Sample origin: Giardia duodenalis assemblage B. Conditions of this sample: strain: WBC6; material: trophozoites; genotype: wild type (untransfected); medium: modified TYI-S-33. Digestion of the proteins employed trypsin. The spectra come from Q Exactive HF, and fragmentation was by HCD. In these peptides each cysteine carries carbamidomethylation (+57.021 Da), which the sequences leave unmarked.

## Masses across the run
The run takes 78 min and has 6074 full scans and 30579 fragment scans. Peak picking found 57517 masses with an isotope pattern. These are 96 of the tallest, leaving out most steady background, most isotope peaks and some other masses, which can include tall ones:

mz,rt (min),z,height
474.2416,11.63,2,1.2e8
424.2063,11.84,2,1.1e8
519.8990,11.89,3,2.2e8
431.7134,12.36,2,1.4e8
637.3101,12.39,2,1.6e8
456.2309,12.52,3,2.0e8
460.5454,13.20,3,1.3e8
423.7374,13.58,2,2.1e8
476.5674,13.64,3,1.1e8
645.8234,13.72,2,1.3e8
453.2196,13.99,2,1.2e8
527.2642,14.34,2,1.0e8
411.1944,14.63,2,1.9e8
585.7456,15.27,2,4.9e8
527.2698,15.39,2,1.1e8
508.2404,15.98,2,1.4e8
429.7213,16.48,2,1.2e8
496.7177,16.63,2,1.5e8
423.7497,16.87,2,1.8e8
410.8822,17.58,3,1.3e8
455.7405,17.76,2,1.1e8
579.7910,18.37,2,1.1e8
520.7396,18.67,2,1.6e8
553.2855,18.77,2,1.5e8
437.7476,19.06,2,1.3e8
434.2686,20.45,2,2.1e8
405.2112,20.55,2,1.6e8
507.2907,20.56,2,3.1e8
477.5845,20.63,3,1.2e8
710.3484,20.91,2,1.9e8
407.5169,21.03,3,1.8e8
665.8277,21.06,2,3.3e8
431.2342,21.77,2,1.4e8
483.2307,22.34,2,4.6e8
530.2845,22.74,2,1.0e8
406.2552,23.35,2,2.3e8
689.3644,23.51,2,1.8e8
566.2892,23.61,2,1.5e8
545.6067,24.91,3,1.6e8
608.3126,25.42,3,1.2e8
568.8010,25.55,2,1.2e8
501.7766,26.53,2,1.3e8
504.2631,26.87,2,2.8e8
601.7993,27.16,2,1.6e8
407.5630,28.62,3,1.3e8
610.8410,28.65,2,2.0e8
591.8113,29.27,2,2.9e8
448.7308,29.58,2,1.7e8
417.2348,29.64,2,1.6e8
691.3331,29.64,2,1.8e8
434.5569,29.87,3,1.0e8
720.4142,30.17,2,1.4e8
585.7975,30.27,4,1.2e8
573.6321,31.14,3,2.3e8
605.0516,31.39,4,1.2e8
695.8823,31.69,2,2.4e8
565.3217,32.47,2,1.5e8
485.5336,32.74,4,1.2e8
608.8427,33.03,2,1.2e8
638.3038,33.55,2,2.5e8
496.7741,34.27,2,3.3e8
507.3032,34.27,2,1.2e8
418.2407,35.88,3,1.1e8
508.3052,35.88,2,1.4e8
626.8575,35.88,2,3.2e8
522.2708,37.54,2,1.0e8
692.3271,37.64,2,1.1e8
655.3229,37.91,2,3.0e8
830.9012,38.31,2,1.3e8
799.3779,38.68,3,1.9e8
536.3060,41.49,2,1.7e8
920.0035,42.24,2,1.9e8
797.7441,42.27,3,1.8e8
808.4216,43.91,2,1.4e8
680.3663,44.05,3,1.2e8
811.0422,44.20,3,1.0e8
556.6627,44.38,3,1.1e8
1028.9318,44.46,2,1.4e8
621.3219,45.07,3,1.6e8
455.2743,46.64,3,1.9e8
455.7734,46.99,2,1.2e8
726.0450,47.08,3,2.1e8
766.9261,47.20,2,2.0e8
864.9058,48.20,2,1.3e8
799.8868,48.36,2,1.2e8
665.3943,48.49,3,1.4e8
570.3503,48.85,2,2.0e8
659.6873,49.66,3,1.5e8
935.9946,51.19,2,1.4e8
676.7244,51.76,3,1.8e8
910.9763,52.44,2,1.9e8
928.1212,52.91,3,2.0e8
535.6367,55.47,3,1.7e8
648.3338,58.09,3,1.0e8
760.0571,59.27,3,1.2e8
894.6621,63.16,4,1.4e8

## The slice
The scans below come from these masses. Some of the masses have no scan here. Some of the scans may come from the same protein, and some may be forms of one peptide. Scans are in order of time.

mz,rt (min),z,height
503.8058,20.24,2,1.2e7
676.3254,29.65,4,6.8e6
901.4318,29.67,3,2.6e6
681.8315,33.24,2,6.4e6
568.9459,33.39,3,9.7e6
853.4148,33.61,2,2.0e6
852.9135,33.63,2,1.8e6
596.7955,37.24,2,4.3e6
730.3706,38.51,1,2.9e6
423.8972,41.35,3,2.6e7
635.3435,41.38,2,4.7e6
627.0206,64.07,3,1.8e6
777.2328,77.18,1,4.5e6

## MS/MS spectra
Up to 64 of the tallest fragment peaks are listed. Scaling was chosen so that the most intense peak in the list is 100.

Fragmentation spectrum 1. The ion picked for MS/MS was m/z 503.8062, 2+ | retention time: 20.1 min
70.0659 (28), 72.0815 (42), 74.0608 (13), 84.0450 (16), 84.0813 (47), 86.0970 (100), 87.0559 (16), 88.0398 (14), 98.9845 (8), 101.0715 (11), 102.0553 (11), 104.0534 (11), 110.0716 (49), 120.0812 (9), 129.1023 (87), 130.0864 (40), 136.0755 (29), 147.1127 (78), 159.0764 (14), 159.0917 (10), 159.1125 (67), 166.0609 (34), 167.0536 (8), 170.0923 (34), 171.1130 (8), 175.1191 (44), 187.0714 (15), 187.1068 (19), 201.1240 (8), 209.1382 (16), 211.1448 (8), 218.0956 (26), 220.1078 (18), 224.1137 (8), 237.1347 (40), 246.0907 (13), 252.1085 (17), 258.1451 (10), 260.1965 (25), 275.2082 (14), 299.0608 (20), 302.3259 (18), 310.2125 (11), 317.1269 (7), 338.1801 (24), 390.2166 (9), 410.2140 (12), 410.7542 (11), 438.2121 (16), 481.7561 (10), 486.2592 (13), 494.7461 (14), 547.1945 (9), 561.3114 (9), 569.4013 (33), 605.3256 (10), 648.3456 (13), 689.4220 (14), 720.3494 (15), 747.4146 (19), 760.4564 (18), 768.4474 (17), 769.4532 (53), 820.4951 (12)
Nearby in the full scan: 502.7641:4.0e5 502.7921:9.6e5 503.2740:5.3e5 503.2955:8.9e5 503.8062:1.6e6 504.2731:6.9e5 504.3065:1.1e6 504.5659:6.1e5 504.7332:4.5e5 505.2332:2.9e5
Candidate sequences:
1) SVNHPLVLK: very strong
Protein: Kinase/ NEK / Serine/threonine protein kinase (QR46_4803, A0A132NME0)
Marked peaks:
immonium P 70.07
immonium V 72.08
immonium K-NH3 84.08
immonium L/I 86.10
immonium N 87.06
immonium H 110.07
y1-H2O 129.10
y1-NH3 130.09
y1 147.11
a2 159.11
b2 187.11
y2 260.20
internal-PLV 310.21
a4 410.21
y7²⁺ 410.75
b4 438.21
y5 569.40
b6 648.35
b7 747.41
y7 820.50

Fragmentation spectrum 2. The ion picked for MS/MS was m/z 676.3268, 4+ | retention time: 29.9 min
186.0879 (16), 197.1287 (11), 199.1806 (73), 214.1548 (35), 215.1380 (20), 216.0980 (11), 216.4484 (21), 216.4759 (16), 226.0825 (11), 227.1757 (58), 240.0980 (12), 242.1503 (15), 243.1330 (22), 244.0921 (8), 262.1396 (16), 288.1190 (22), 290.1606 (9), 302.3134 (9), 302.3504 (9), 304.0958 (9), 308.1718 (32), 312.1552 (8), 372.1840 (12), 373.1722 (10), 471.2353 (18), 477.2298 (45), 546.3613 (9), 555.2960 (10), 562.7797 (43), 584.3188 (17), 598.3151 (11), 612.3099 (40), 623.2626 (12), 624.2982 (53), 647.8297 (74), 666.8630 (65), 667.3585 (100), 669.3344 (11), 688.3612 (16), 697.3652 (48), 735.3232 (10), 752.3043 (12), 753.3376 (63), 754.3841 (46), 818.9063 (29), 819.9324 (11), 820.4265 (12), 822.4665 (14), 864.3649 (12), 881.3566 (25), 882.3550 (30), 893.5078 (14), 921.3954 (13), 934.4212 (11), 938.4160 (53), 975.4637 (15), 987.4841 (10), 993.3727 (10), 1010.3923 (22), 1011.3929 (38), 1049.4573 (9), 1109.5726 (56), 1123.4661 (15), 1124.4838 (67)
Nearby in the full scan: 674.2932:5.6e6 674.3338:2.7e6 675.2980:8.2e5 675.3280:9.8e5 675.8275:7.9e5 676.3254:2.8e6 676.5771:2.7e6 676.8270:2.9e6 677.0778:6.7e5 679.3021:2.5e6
Candidate sequences:
1) GLHYLSTTNHVAVNEQGQEFSQDK: very strong
Protein: Kinase/ NEK / Serine/threonine protein kinase (QR46_4803, A0A132NME0)
Marked peaks:
internal-QG 186.09
internal-TN 216.10
internal-NE-H2O 226.08
internal-NE 244.09
y2 262.14
b3-H2O 290.16
b3 308.17
y3-H2O 372.18
y3-NH3 373.17
b4 471.24
y4 477.23
b10²⁺ 562.78
b5 584.32
b11²⁺ 612.31
y5 624.30
b12²⁺ 647.83
b13-H2O²⁺ 688.36
b13²⁺ 697.37
y6-H2O 735.32
y6 753.34
b14²⁺ 754.38
b15²⁺ 818.91
y7-NH3 864.36
y8-NH3 921.40
y8 938.42
b18²⁺ 975.46
b9 987.48
y9-NH3 1049.46

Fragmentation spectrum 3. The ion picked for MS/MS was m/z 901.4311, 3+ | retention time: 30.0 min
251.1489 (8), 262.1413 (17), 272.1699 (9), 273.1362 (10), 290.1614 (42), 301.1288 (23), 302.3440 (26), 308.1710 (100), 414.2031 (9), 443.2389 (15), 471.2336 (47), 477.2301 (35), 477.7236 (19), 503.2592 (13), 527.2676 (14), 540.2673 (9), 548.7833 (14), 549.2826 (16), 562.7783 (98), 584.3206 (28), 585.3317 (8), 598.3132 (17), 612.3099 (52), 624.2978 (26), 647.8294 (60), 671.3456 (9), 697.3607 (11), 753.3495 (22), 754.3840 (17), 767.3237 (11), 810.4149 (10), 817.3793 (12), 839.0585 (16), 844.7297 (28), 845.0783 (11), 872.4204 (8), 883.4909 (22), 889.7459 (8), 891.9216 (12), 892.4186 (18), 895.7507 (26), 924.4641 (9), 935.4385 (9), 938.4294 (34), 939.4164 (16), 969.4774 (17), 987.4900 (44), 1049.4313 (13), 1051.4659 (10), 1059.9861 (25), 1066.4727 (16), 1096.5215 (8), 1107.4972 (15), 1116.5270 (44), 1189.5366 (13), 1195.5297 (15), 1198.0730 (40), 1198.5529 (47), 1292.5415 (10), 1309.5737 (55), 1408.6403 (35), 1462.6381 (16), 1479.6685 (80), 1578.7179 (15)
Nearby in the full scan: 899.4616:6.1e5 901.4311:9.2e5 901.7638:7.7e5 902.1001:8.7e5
Same neutral mass as scan 2, at another charge and at about the same time. Shared peaks include that scan's b12²⁺, b13²⁺, b14²⁺, y2, y4, y5, y6 and y8.
Candidate sequences:
1) GLHYLSTTNHVAVNEQGQEFSQDK: very strong
Protein: Kinase/ NEK / Serine/threonine protein kinase (QR46_4803, A0A132NME0)
Marked peaks:
internal-LH 251.15
y2 262.14
internal-HY-CO 273.14
b3-H2O 290.16
internal-HY 301.13
b3 308.17
a4 443.24
b4 471.23
y4 477.23
b10²⁺ 562.78
b5 584.32
b11²⁺ 612.31
y5 624.30
b12²⁺ 647.83
b6 671.35
b13²⁺ 697.36
y6 753.35
b14²⁺ 754.38
y22³⁺ 844.73
parent-NH3³⁺ 895.75
y8 938.43
b9-H2O 969.48
b9 987.49
y19-NH3²⁺ 1051.47
y19²⁺ 1059.99
y9 1066.47
y20²⁺ 1116.53
y21-NH3²⁺ 1189.54
y10 1195.53
y21²⁺ 1198.07
y11-NH3 1292.54
y11 1309.57
y12 1408.64
y13-NH3 1462.64
y13 1479.67
y14 1578.72

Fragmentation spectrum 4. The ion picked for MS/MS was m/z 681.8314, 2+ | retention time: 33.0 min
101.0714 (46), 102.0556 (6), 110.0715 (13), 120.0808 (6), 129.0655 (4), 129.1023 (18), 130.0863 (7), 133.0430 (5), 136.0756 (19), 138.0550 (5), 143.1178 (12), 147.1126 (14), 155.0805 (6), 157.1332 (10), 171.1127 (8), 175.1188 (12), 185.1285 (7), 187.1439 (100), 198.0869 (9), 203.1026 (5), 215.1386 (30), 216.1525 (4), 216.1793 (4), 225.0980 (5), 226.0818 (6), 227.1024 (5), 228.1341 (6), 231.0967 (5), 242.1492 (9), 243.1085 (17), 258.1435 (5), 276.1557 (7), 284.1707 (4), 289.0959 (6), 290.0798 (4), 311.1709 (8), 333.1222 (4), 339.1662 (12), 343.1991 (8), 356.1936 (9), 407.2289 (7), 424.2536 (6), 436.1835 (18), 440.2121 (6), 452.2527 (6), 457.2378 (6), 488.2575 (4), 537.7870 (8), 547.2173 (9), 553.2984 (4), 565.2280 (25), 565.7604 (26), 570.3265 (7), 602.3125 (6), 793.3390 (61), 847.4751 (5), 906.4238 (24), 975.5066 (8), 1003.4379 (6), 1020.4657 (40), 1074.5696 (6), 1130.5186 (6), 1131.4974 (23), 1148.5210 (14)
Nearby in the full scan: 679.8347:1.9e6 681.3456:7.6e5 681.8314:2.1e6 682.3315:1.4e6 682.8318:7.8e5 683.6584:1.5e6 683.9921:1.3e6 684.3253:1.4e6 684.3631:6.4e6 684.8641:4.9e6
Candidate sequences:
1) TLQNLIDECEK: very strong
Protein: Kinase/ NEK / Serine/threonine protein kinase (QR46_4803, A0A132NME0)
Marked peaks:
immonium Q 101.07
immonium E 102.06
y1-H2O 129.10
y1-NH3 130.09
immonium C(cam) 133.04
y1 147.11
a2 187.14
b2 215.14
internal-NL 228.13
internal-LQ 242.15
internal-QN 243.11
y2-H2O 258.14
y2 276.16
internal-EC 290.08
b3 343.20
internal-LQN 356.19
y3 436.18
b4-NH3 440.21
b4 457.24
y4-H2O 547.22
b5-NH3 553.30
y4 565.23
y9-H2O²⁺ 565.76
b5 570.33
y6 793.34
y7 906.42
y8-NH3 1003.44
y8 1020.47
y9-H2O 1130.52
y9-NH3 1131.50
y9 1148.52

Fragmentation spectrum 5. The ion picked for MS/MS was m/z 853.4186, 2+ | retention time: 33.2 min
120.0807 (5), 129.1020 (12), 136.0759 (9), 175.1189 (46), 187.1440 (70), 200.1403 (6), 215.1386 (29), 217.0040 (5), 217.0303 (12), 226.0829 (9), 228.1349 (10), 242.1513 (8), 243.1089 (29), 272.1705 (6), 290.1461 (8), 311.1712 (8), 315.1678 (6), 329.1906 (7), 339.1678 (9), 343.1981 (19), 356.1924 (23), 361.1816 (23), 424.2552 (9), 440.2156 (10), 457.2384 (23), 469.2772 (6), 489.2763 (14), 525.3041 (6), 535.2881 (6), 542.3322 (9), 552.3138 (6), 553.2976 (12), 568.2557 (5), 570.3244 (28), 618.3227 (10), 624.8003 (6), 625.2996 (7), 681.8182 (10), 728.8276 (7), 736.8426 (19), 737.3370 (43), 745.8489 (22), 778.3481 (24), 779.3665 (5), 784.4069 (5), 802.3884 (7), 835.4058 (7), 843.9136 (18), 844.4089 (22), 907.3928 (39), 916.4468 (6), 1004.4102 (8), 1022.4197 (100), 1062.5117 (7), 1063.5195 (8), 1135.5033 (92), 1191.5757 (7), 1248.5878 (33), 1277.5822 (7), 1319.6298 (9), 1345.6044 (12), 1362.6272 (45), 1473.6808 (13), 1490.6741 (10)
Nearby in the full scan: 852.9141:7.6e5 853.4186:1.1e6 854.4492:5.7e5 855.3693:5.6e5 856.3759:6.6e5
Candidate sequences:
1) TLQNLIDECEKADR via the M+1 peak: very strong
Protein: Kinase/ NEK / Serine/threonine protein kinase (QR46_4803, A0A132NME0)
Marked peaks:
y1 175.12
a2 187.14
internal-KA 200.14
b2 215.14
internal-NL 228.13
internal-LQ 242.15
internal-QN 243.11
y2 290.15
internal-KAD 315.17
b3 343.20
internal-LQN 356.19
y3 361.18
b4-NH3 440.22
b4 457.24
internal-LQNL 469.28
y4 489.28
a5 542.33
b5-H2O 552.31
b5-NH3 553.30
y9²⁺ 568.26
b5 570.32
y5 618.32
y10²⁺ 624.80
y10²⁺ M+1 625.30
y11²⁺ 681.82
y12-H2O²⁺ 736.84
y12-NH3²⁺ 737.34
y12²⁺ 745.85
y6 778.35
y13²⁺ 802.39
parent-H2O²⁺ 843.91
parent-NH3²⁺ 844.41
y7 907.39
y8-H2O 1004.41
y8 1022.42
y9 1135.50
y10 1248.59
y11-NH3 1345.60
y11 1362.63
y12 1490.67

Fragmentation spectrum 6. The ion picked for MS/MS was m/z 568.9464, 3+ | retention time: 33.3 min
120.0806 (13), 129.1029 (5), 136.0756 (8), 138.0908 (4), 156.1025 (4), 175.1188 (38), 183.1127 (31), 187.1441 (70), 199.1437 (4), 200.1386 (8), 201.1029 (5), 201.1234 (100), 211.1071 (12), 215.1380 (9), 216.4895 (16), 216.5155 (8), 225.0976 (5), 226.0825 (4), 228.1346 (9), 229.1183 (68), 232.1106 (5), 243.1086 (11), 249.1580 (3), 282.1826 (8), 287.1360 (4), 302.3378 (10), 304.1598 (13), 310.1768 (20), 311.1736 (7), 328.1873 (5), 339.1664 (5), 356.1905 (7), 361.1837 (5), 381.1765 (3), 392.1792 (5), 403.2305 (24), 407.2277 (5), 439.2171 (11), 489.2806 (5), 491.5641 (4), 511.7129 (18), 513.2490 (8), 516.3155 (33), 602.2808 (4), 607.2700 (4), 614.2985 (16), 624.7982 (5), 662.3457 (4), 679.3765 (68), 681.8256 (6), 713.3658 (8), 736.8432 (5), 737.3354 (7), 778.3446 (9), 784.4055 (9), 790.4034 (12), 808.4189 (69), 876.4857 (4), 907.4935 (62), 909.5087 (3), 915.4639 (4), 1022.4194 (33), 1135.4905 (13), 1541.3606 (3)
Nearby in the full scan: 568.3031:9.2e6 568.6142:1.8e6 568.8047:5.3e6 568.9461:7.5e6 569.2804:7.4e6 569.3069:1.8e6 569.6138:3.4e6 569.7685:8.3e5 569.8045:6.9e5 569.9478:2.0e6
Against scan 4, the neutral mass is about 342.17 Da heavier. Shared peaks include scan 4's b2. Shifted by that mass: that scan's y1 to 489.28 (y4 here), y3 to 778.34 (y6 here), y6 to 1135.49 (y9 here).
Candidate sequences:
1) TLQNLIDECEKADR: very strong
Protein: Kinase/ NEK / Serine/threonine protein kinase (QR46_4803, A0A132NME0)
Marked peaks:
y1 175.12
a2 187.14
b2 215.14
internal-LQN 356.19
y3 361.18
y4 489.28
y8²⁺ 511.71
y10²⁺ 624.80
y11²⁺ 681.83
y12-H2O²⁺ 736.84
y12-NH3²⁺ 737.34
y6 778.34
y8 1022.42
y9 1135.49
Another precursor seems to contribute: EVVEYLVER, charge 2, m/z 568.30; its peaks: b2 229.12, y2 304.16, b3 328.19, y3 403.23, y4 516.32, y5 679.38, y6 808.42, y7 907.49

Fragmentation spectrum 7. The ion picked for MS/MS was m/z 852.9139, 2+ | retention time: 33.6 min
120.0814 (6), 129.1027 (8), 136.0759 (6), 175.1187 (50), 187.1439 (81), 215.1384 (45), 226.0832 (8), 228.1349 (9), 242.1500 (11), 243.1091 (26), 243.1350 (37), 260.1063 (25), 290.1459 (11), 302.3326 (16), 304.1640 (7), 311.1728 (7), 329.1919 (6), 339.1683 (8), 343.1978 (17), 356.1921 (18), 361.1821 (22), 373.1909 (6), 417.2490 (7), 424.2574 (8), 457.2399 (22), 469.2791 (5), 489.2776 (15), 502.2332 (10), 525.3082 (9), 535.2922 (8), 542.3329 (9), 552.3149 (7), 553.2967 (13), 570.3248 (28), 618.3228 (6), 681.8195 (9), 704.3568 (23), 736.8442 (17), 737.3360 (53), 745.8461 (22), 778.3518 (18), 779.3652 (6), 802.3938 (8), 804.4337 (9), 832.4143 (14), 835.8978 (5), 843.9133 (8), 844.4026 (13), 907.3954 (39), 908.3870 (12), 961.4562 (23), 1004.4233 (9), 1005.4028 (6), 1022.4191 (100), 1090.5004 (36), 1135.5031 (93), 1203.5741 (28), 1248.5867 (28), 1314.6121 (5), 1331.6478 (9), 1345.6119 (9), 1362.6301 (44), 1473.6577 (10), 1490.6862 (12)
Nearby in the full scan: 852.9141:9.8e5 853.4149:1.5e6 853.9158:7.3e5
The same neutral mass as scan 6, at another charge and at about the same time. Recurring here: scan 6's b2, y1, y3, y4, y6, y8, y9 and y11²⁺.
Candidate sequences:
1) TLQNLIDECEKADR: very strong
Protein: Kinase/ NEK / Serine/threonine protein kinase (QR46_4803, A0A132NME0)
Marked peaks:
y1 175.12
a2 187.14
b2 215.14
internal-NL 228.13
internal-LQ 242.15
internal-QN 243.11
y2 290.15
b3 343.20
internal-LQN 356.19
y3 361.18
b4 457.24
internal-LQNL 469.28
y4 489.28
a5 542.33
b5-H2O 552.31
b5-NH3 553.30
b5 570.32
y5 618.32
y11²⁺ 681.82
y12-H2O²⁺ 736.84
y12-NH3²⁺ 737.34
y12²⁺ 745.85
y6 778.35
y13²⁺ 802.39
parent-H2O²⁺ 843.91
parent-NH3²⁺ 844.40
y7 907.40
y8 1022.42
y9 1135.50
y10 1248.59
y11-NH3 1345.61
y11 1362.63
y12-NH3 1473.66
y12 1490.69

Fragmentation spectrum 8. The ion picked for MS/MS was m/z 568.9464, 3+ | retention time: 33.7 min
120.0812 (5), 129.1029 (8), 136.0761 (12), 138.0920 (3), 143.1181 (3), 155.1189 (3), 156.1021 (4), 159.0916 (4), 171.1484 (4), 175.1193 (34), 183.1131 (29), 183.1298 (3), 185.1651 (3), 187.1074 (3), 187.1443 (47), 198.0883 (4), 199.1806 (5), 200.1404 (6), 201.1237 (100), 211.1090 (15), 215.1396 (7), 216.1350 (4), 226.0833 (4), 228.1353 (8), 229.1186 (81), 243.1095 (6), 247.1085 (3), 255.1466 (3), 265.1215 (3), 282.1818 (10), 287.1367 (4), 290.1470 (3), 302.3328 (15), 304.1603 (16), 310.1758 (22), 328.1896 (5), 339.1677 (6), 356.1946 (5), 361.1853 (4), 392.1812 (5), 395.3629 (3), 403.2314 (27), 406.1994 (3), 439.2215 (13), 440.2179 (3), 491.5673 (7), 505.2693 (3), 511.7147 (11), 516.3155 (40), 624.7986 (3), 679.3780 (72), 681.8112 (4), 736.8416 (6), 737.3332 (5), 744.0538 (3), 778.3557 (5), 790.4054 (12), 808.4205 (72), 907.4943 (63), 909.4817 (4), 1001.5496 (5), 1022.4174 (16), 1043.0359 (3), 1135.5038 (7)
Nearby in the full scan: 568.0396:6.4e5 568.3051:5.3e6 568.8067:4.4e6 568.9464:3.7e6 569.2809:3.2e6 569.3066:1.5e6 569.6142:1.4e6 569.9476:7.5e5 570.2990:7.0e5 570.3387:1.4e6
Same precursor as scan 6 and at about the same time. Recurring here: scan 6's y1, y3, y6, y8, y8²⁺, y9, y10²⁺ and y11²⁺.
Candidate sequences:
1) TLQNLIDECEKADR: very strong
Protein: Kinase/ NEK / Serine/threonine protein kinase (QR46_4803, A0A132NME0)
Marked peaks:
y1 175.12
a2 187.14
b2 215.14
y2 290.15
y3 361.19
b4-NH3 440.22
y8²⁺ 511.71
y10²⁺ 624.80
y11²⁺ 681.81
y12-H2O²⁺ 736.84
y12-NH3²⁺ 737.33
y6 778.36
b8-H2O 909.48
y8 1022.42
y9 1135.50
Another precursor seems to contribute: EVVEYLVER, charge 2, m/z 568.30; its peaks: b2 229.12, y2 304.16, b3 328.19, y3 403.23, y4 516.32, y5 679.38, y6 808.42, y7 907.49

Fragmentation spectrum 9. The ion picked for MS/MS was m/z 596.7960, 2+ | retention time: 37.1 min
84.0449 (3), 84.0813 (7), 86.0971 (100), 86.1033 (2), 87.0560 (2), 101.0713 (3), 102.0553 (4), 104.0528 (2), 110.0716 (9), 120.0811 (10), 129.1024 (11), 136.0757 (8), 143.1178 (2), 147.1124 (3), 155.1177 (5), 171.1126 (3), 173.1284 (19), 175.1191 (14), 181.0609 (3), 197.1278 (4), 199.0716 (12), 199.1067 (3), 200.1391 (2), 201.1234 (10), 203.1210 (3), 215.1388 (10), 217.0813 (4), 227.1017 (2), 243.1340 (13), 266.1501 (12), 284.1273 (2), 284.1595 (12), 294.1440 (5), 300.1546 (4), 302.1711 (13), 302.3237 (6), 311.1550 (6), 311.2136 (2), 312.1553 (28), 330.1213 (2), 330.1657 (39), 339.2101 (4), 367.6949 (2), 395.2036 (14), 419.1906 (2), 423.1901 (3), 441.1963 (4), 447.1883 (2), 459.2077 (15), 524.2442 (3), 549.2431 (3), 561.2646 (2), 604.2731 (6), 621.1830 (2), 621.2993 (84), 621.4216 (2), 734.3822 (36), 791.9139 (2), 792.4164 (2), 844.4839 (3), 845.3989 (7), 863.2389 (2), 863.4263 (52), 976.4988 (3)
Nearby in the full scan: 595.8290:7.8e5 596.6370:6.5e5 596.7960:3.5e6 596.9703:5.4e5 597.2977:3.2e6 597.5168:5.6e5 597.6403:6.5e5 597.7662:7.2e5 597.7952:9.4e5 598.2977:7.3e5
Candidate sequences:
1) [Acetyl]-SSIELPEGYR: very strong
Protein: Kinase/ NEK / Serine/threonine protein kinase (QR46_4803, A0A132NME0)
Marked peaks:
immonium E-H2O 84.04
immonium L/I 86.10
a1 102.06
immonium Y 136.08
internal-SI-CO 173.13
y1 175.12
b2-H2O 199.07
internal-PE-CO 199.11
internal-SI 201.12
internal-IE-CO 215.14
b2 217.08
internal-PE 227.10
internal-IE 243.13
a3 302.17
y5²⁺ 311.16
b3-H2O 312.16
b3 330.17
y6²⁺ 367.69
y3 395.20
b4-H2O 441.20
internal-PEGY 447.19
b4 459.21
y4 524.24
y5-NH3 604.27
y5 621.30
y6 734.38
y7 863.43

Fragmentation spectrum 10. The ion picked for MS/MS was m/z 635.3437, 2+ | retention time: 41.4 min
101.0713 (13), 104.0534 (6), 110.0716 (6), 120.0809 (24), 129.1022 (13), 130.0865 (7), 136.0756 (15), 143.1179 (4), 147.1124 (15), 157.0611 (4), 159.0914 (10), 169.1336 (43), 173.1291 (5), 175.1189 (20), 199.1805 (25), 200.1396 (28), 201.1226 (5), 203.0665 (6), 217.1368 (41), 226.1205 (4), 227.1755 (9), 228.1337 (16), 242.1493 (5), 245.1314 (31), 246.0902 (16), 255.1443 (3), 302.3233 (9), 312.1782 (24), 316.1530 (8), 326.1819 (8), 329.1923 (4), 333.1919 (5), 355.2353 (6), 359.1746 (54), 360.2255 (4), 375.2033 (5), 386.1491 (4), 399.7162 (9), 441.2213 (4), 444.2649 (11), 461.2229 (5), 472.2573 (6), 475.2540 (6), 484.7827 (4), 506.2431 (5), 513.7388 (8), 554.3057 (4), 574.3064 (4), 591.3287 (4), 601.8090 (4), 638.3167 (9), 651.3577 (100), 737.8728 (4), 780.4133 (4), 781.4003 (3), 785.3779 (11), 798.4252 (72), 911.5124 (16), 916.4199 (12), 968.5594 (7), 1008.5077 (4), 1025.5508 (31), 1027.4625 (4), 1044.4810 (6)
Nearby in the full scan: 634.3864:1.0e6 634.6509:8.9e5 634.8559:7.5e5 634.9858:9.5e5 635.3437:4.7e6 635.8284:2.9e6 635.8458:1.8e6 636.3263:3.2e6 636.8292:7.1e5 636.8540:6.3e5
Candidate sequences:
1) LMNIFPLEHR: very strong
Protein: Kinase/ NEK / Serine/threonine protein kinase (QR46_4803, A0A132NME0)
Marked peaks:
immonium M 104.05
immonium H 110.07
immonium F 120.08
y1 175.12
internal-NI-CO 200.14
a2 217.14
internal-NI 228.13
b2 245.13
internal-MN 246.09
y2 312.18
y5²⁺ 326.18
b3 359.17
internal-NIF 375.20
y6²⁺ 399.72
y3 441.22
a4 444.26
b4 472.26
internal-MNIF 506.24
y4 554.31
y5 651.36
y6-H2O 780.41
y6-NH3 781.40
y6 798.43
y7 911.51
y8 1025.55
Another precursor seems to contribute: LLQMFYDNVK, charge 2, m/z 635.82; its peaks: y1 147.11, b2 227.18, b3 355.24, y3 360.23, y4 475.25, y5 638.32, y6 785.38, y7 916.42, y8 1044.48

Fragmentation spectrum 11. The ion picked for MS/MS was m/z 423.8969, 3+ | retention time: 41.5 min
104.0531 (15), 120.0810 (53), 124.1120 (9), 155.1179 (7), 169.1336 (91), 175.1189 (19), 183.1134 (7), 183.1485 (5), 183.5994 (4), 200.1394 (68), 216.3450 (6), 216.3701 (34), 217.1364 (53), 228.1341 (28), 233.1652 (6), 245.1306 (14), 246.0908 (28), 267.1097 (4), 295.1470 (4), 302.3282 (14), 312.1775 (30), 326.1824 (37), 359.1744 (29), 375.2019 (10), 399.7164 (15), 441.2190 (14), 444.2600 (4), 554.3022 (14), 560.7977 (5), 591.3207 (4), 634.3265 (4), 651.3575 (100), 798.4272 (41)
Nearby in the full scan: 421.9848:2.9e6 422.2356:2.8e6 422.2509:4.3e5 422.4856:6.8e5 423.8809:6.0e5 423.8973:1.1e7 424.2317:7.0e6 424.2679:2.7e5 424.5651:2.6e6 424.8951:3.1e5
Same neutral mass as scan 10, at another charge and at about the same time. Recurring here: scan 10's y1, y2, y3, y4, y5, y5²⁺, y6 and y6²⁺.
Candidate sequences:
1) LMNIFPLEHR: very strong
Protein: Kinase/ NEK / Serine/threonine protein kinase (QR46_4803, A0A132NME0)
Marked peaks:
immonium M 104.05
immonium F 120.08
y1 175.12
internal-NI-CO 200.14
a2 217.14
internal-NI 228.13
b2 245.13
internal-MN 246.09
internal-EH 267.11
y2 312.18
y5²⁺ 326.18
b3 359.17
internal-NIF 375.20
y6²⁺ 399.72
y3 441.22
y4 554.30
y5-NH3 634.33
y5 651.36
y6 798.43

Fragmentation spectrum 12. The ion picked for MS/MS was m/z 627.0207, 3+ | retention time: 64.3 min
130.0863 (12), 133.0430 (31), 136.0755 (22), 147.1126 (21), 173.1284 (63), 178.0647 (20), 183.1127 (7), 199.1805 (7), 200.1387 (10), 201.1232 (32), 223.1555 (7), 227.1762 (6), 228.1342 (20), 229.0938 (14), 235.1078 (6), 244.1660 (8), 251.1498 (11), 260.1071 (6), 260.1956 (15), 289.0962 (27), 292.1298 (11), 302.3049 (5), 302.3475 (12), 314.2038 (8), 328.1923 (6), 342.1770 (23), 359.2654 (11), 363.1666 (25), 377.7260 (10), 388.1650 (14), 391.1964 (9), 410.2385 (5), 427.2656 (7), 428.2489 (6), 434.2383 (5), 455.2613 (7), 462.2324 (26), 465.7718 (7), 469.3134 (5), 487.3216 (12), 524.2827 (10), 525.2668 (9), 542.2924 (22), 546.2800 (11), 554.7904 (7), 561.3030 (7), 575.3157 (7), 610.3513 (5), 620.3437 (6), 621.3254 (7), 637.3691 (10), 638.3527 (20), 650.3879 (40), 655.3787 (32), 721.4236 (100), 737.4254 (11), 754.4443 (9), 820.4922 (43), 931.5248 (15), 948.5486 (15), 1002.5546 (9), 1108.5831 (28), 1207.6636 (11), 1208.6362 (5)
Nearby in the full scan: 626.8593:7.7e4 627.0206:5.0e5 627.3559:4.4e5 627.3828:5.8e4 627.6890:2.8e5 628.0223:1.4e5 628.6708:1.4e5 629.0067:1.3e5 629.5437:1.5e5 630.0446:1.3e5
Candidate sequences:
1) SLLNNIVCQVAYQIIK via the M+3 peak: very strong
Protein: Kinase/ NEK / Serine/threonine protein kinase (QR46_4803, A0A132NME0)
Marked peaks:
y1-NH3 130.09
immonium C(cam) 133.04
immonium Y 136.08
y1 147.11
a2 173.13
b2-H2O 183.11
b2 201.12
y2 260.20
b3 314.20
internal-LNN 342.18
internal-AYQ 363.17
internal-VCQ 388.17
b4-H2O 410.24
b4 428.25
internal-LLNN 455.26
internal-QVAY 462.23
b5-H2O 524.28
b5-NH3 525.27
b5 542.29
parent-NH3³⁺ 620.34
b6-H2O 637.37
b6-NH3 638.35
b6 655.38
b7 754.44

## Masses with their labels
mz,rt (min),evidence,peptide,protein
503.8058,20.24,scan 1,SVNHPLVLK,Kinase/ NEK / Serine/threonine protein kinase (A0A132NME0)
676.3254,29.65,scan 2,GLHYLSTTNHVAVNEQGQEFSQDK,Kinase/ NEK / Serine/threonine protein kinase (A0A132NME0)
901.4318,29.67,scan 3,GLHYLSTTNHVAVNEQGQEFSQDK,Kinase/ NEK / Serine/threonine protein kinase (A0A132NME0)
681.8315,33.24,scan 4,TLQNLIDECEK,Kinase/ NEK / Serine/threonine protein kinase (A0A132NME0)
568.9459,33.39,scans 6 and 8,TLQNLIDECEKADR,Kinase/ NEK / Serine/threonine protein kinase (A0A132NME0)
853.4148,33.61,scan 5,TLQNLIDECEKADR via the M+1 peak,Kinase/ NEK / Serine/threonine protein kinase (A0A132NME0)
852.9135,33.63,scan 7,TLQNLIDECEKADR,Kinase/ NEK / Serine/threonine protein kinase (A0A132NME0)
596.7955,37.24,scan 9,[Acetyl]-SSIELPEGYR,Kinase/ NEK / Serine/threonine protein kinase (A0A132NME0)
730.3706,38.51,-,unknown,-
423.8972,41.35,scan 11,LMNIFPLEHR,Kinase/ NEK / Serine/threonine protein kinase (A0A132NME0)
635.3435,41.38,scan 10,LMNIFPLEHR,Kinase/ NEK / Serine/threonine protein kinase (A0A132NME0)
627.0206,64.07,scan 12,SLLNNIVCQVAYQIIK via the M+3 peak,Kinase/ NEK / Serine/threonine protein kinase (A0A132NME0)
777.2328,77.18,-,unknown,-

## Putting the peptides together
- Scans 1, 2, 3, 4, 5, 6, 7, 8, 9, 10, 11 and 12: 7 peptides of Kinase/ NEK / Serine/threonine protein kinase (QR46_4803, A0A132NME0). These scans cover residues 2-11, 62-70, 93-146 and 167-176 of its 715 residues.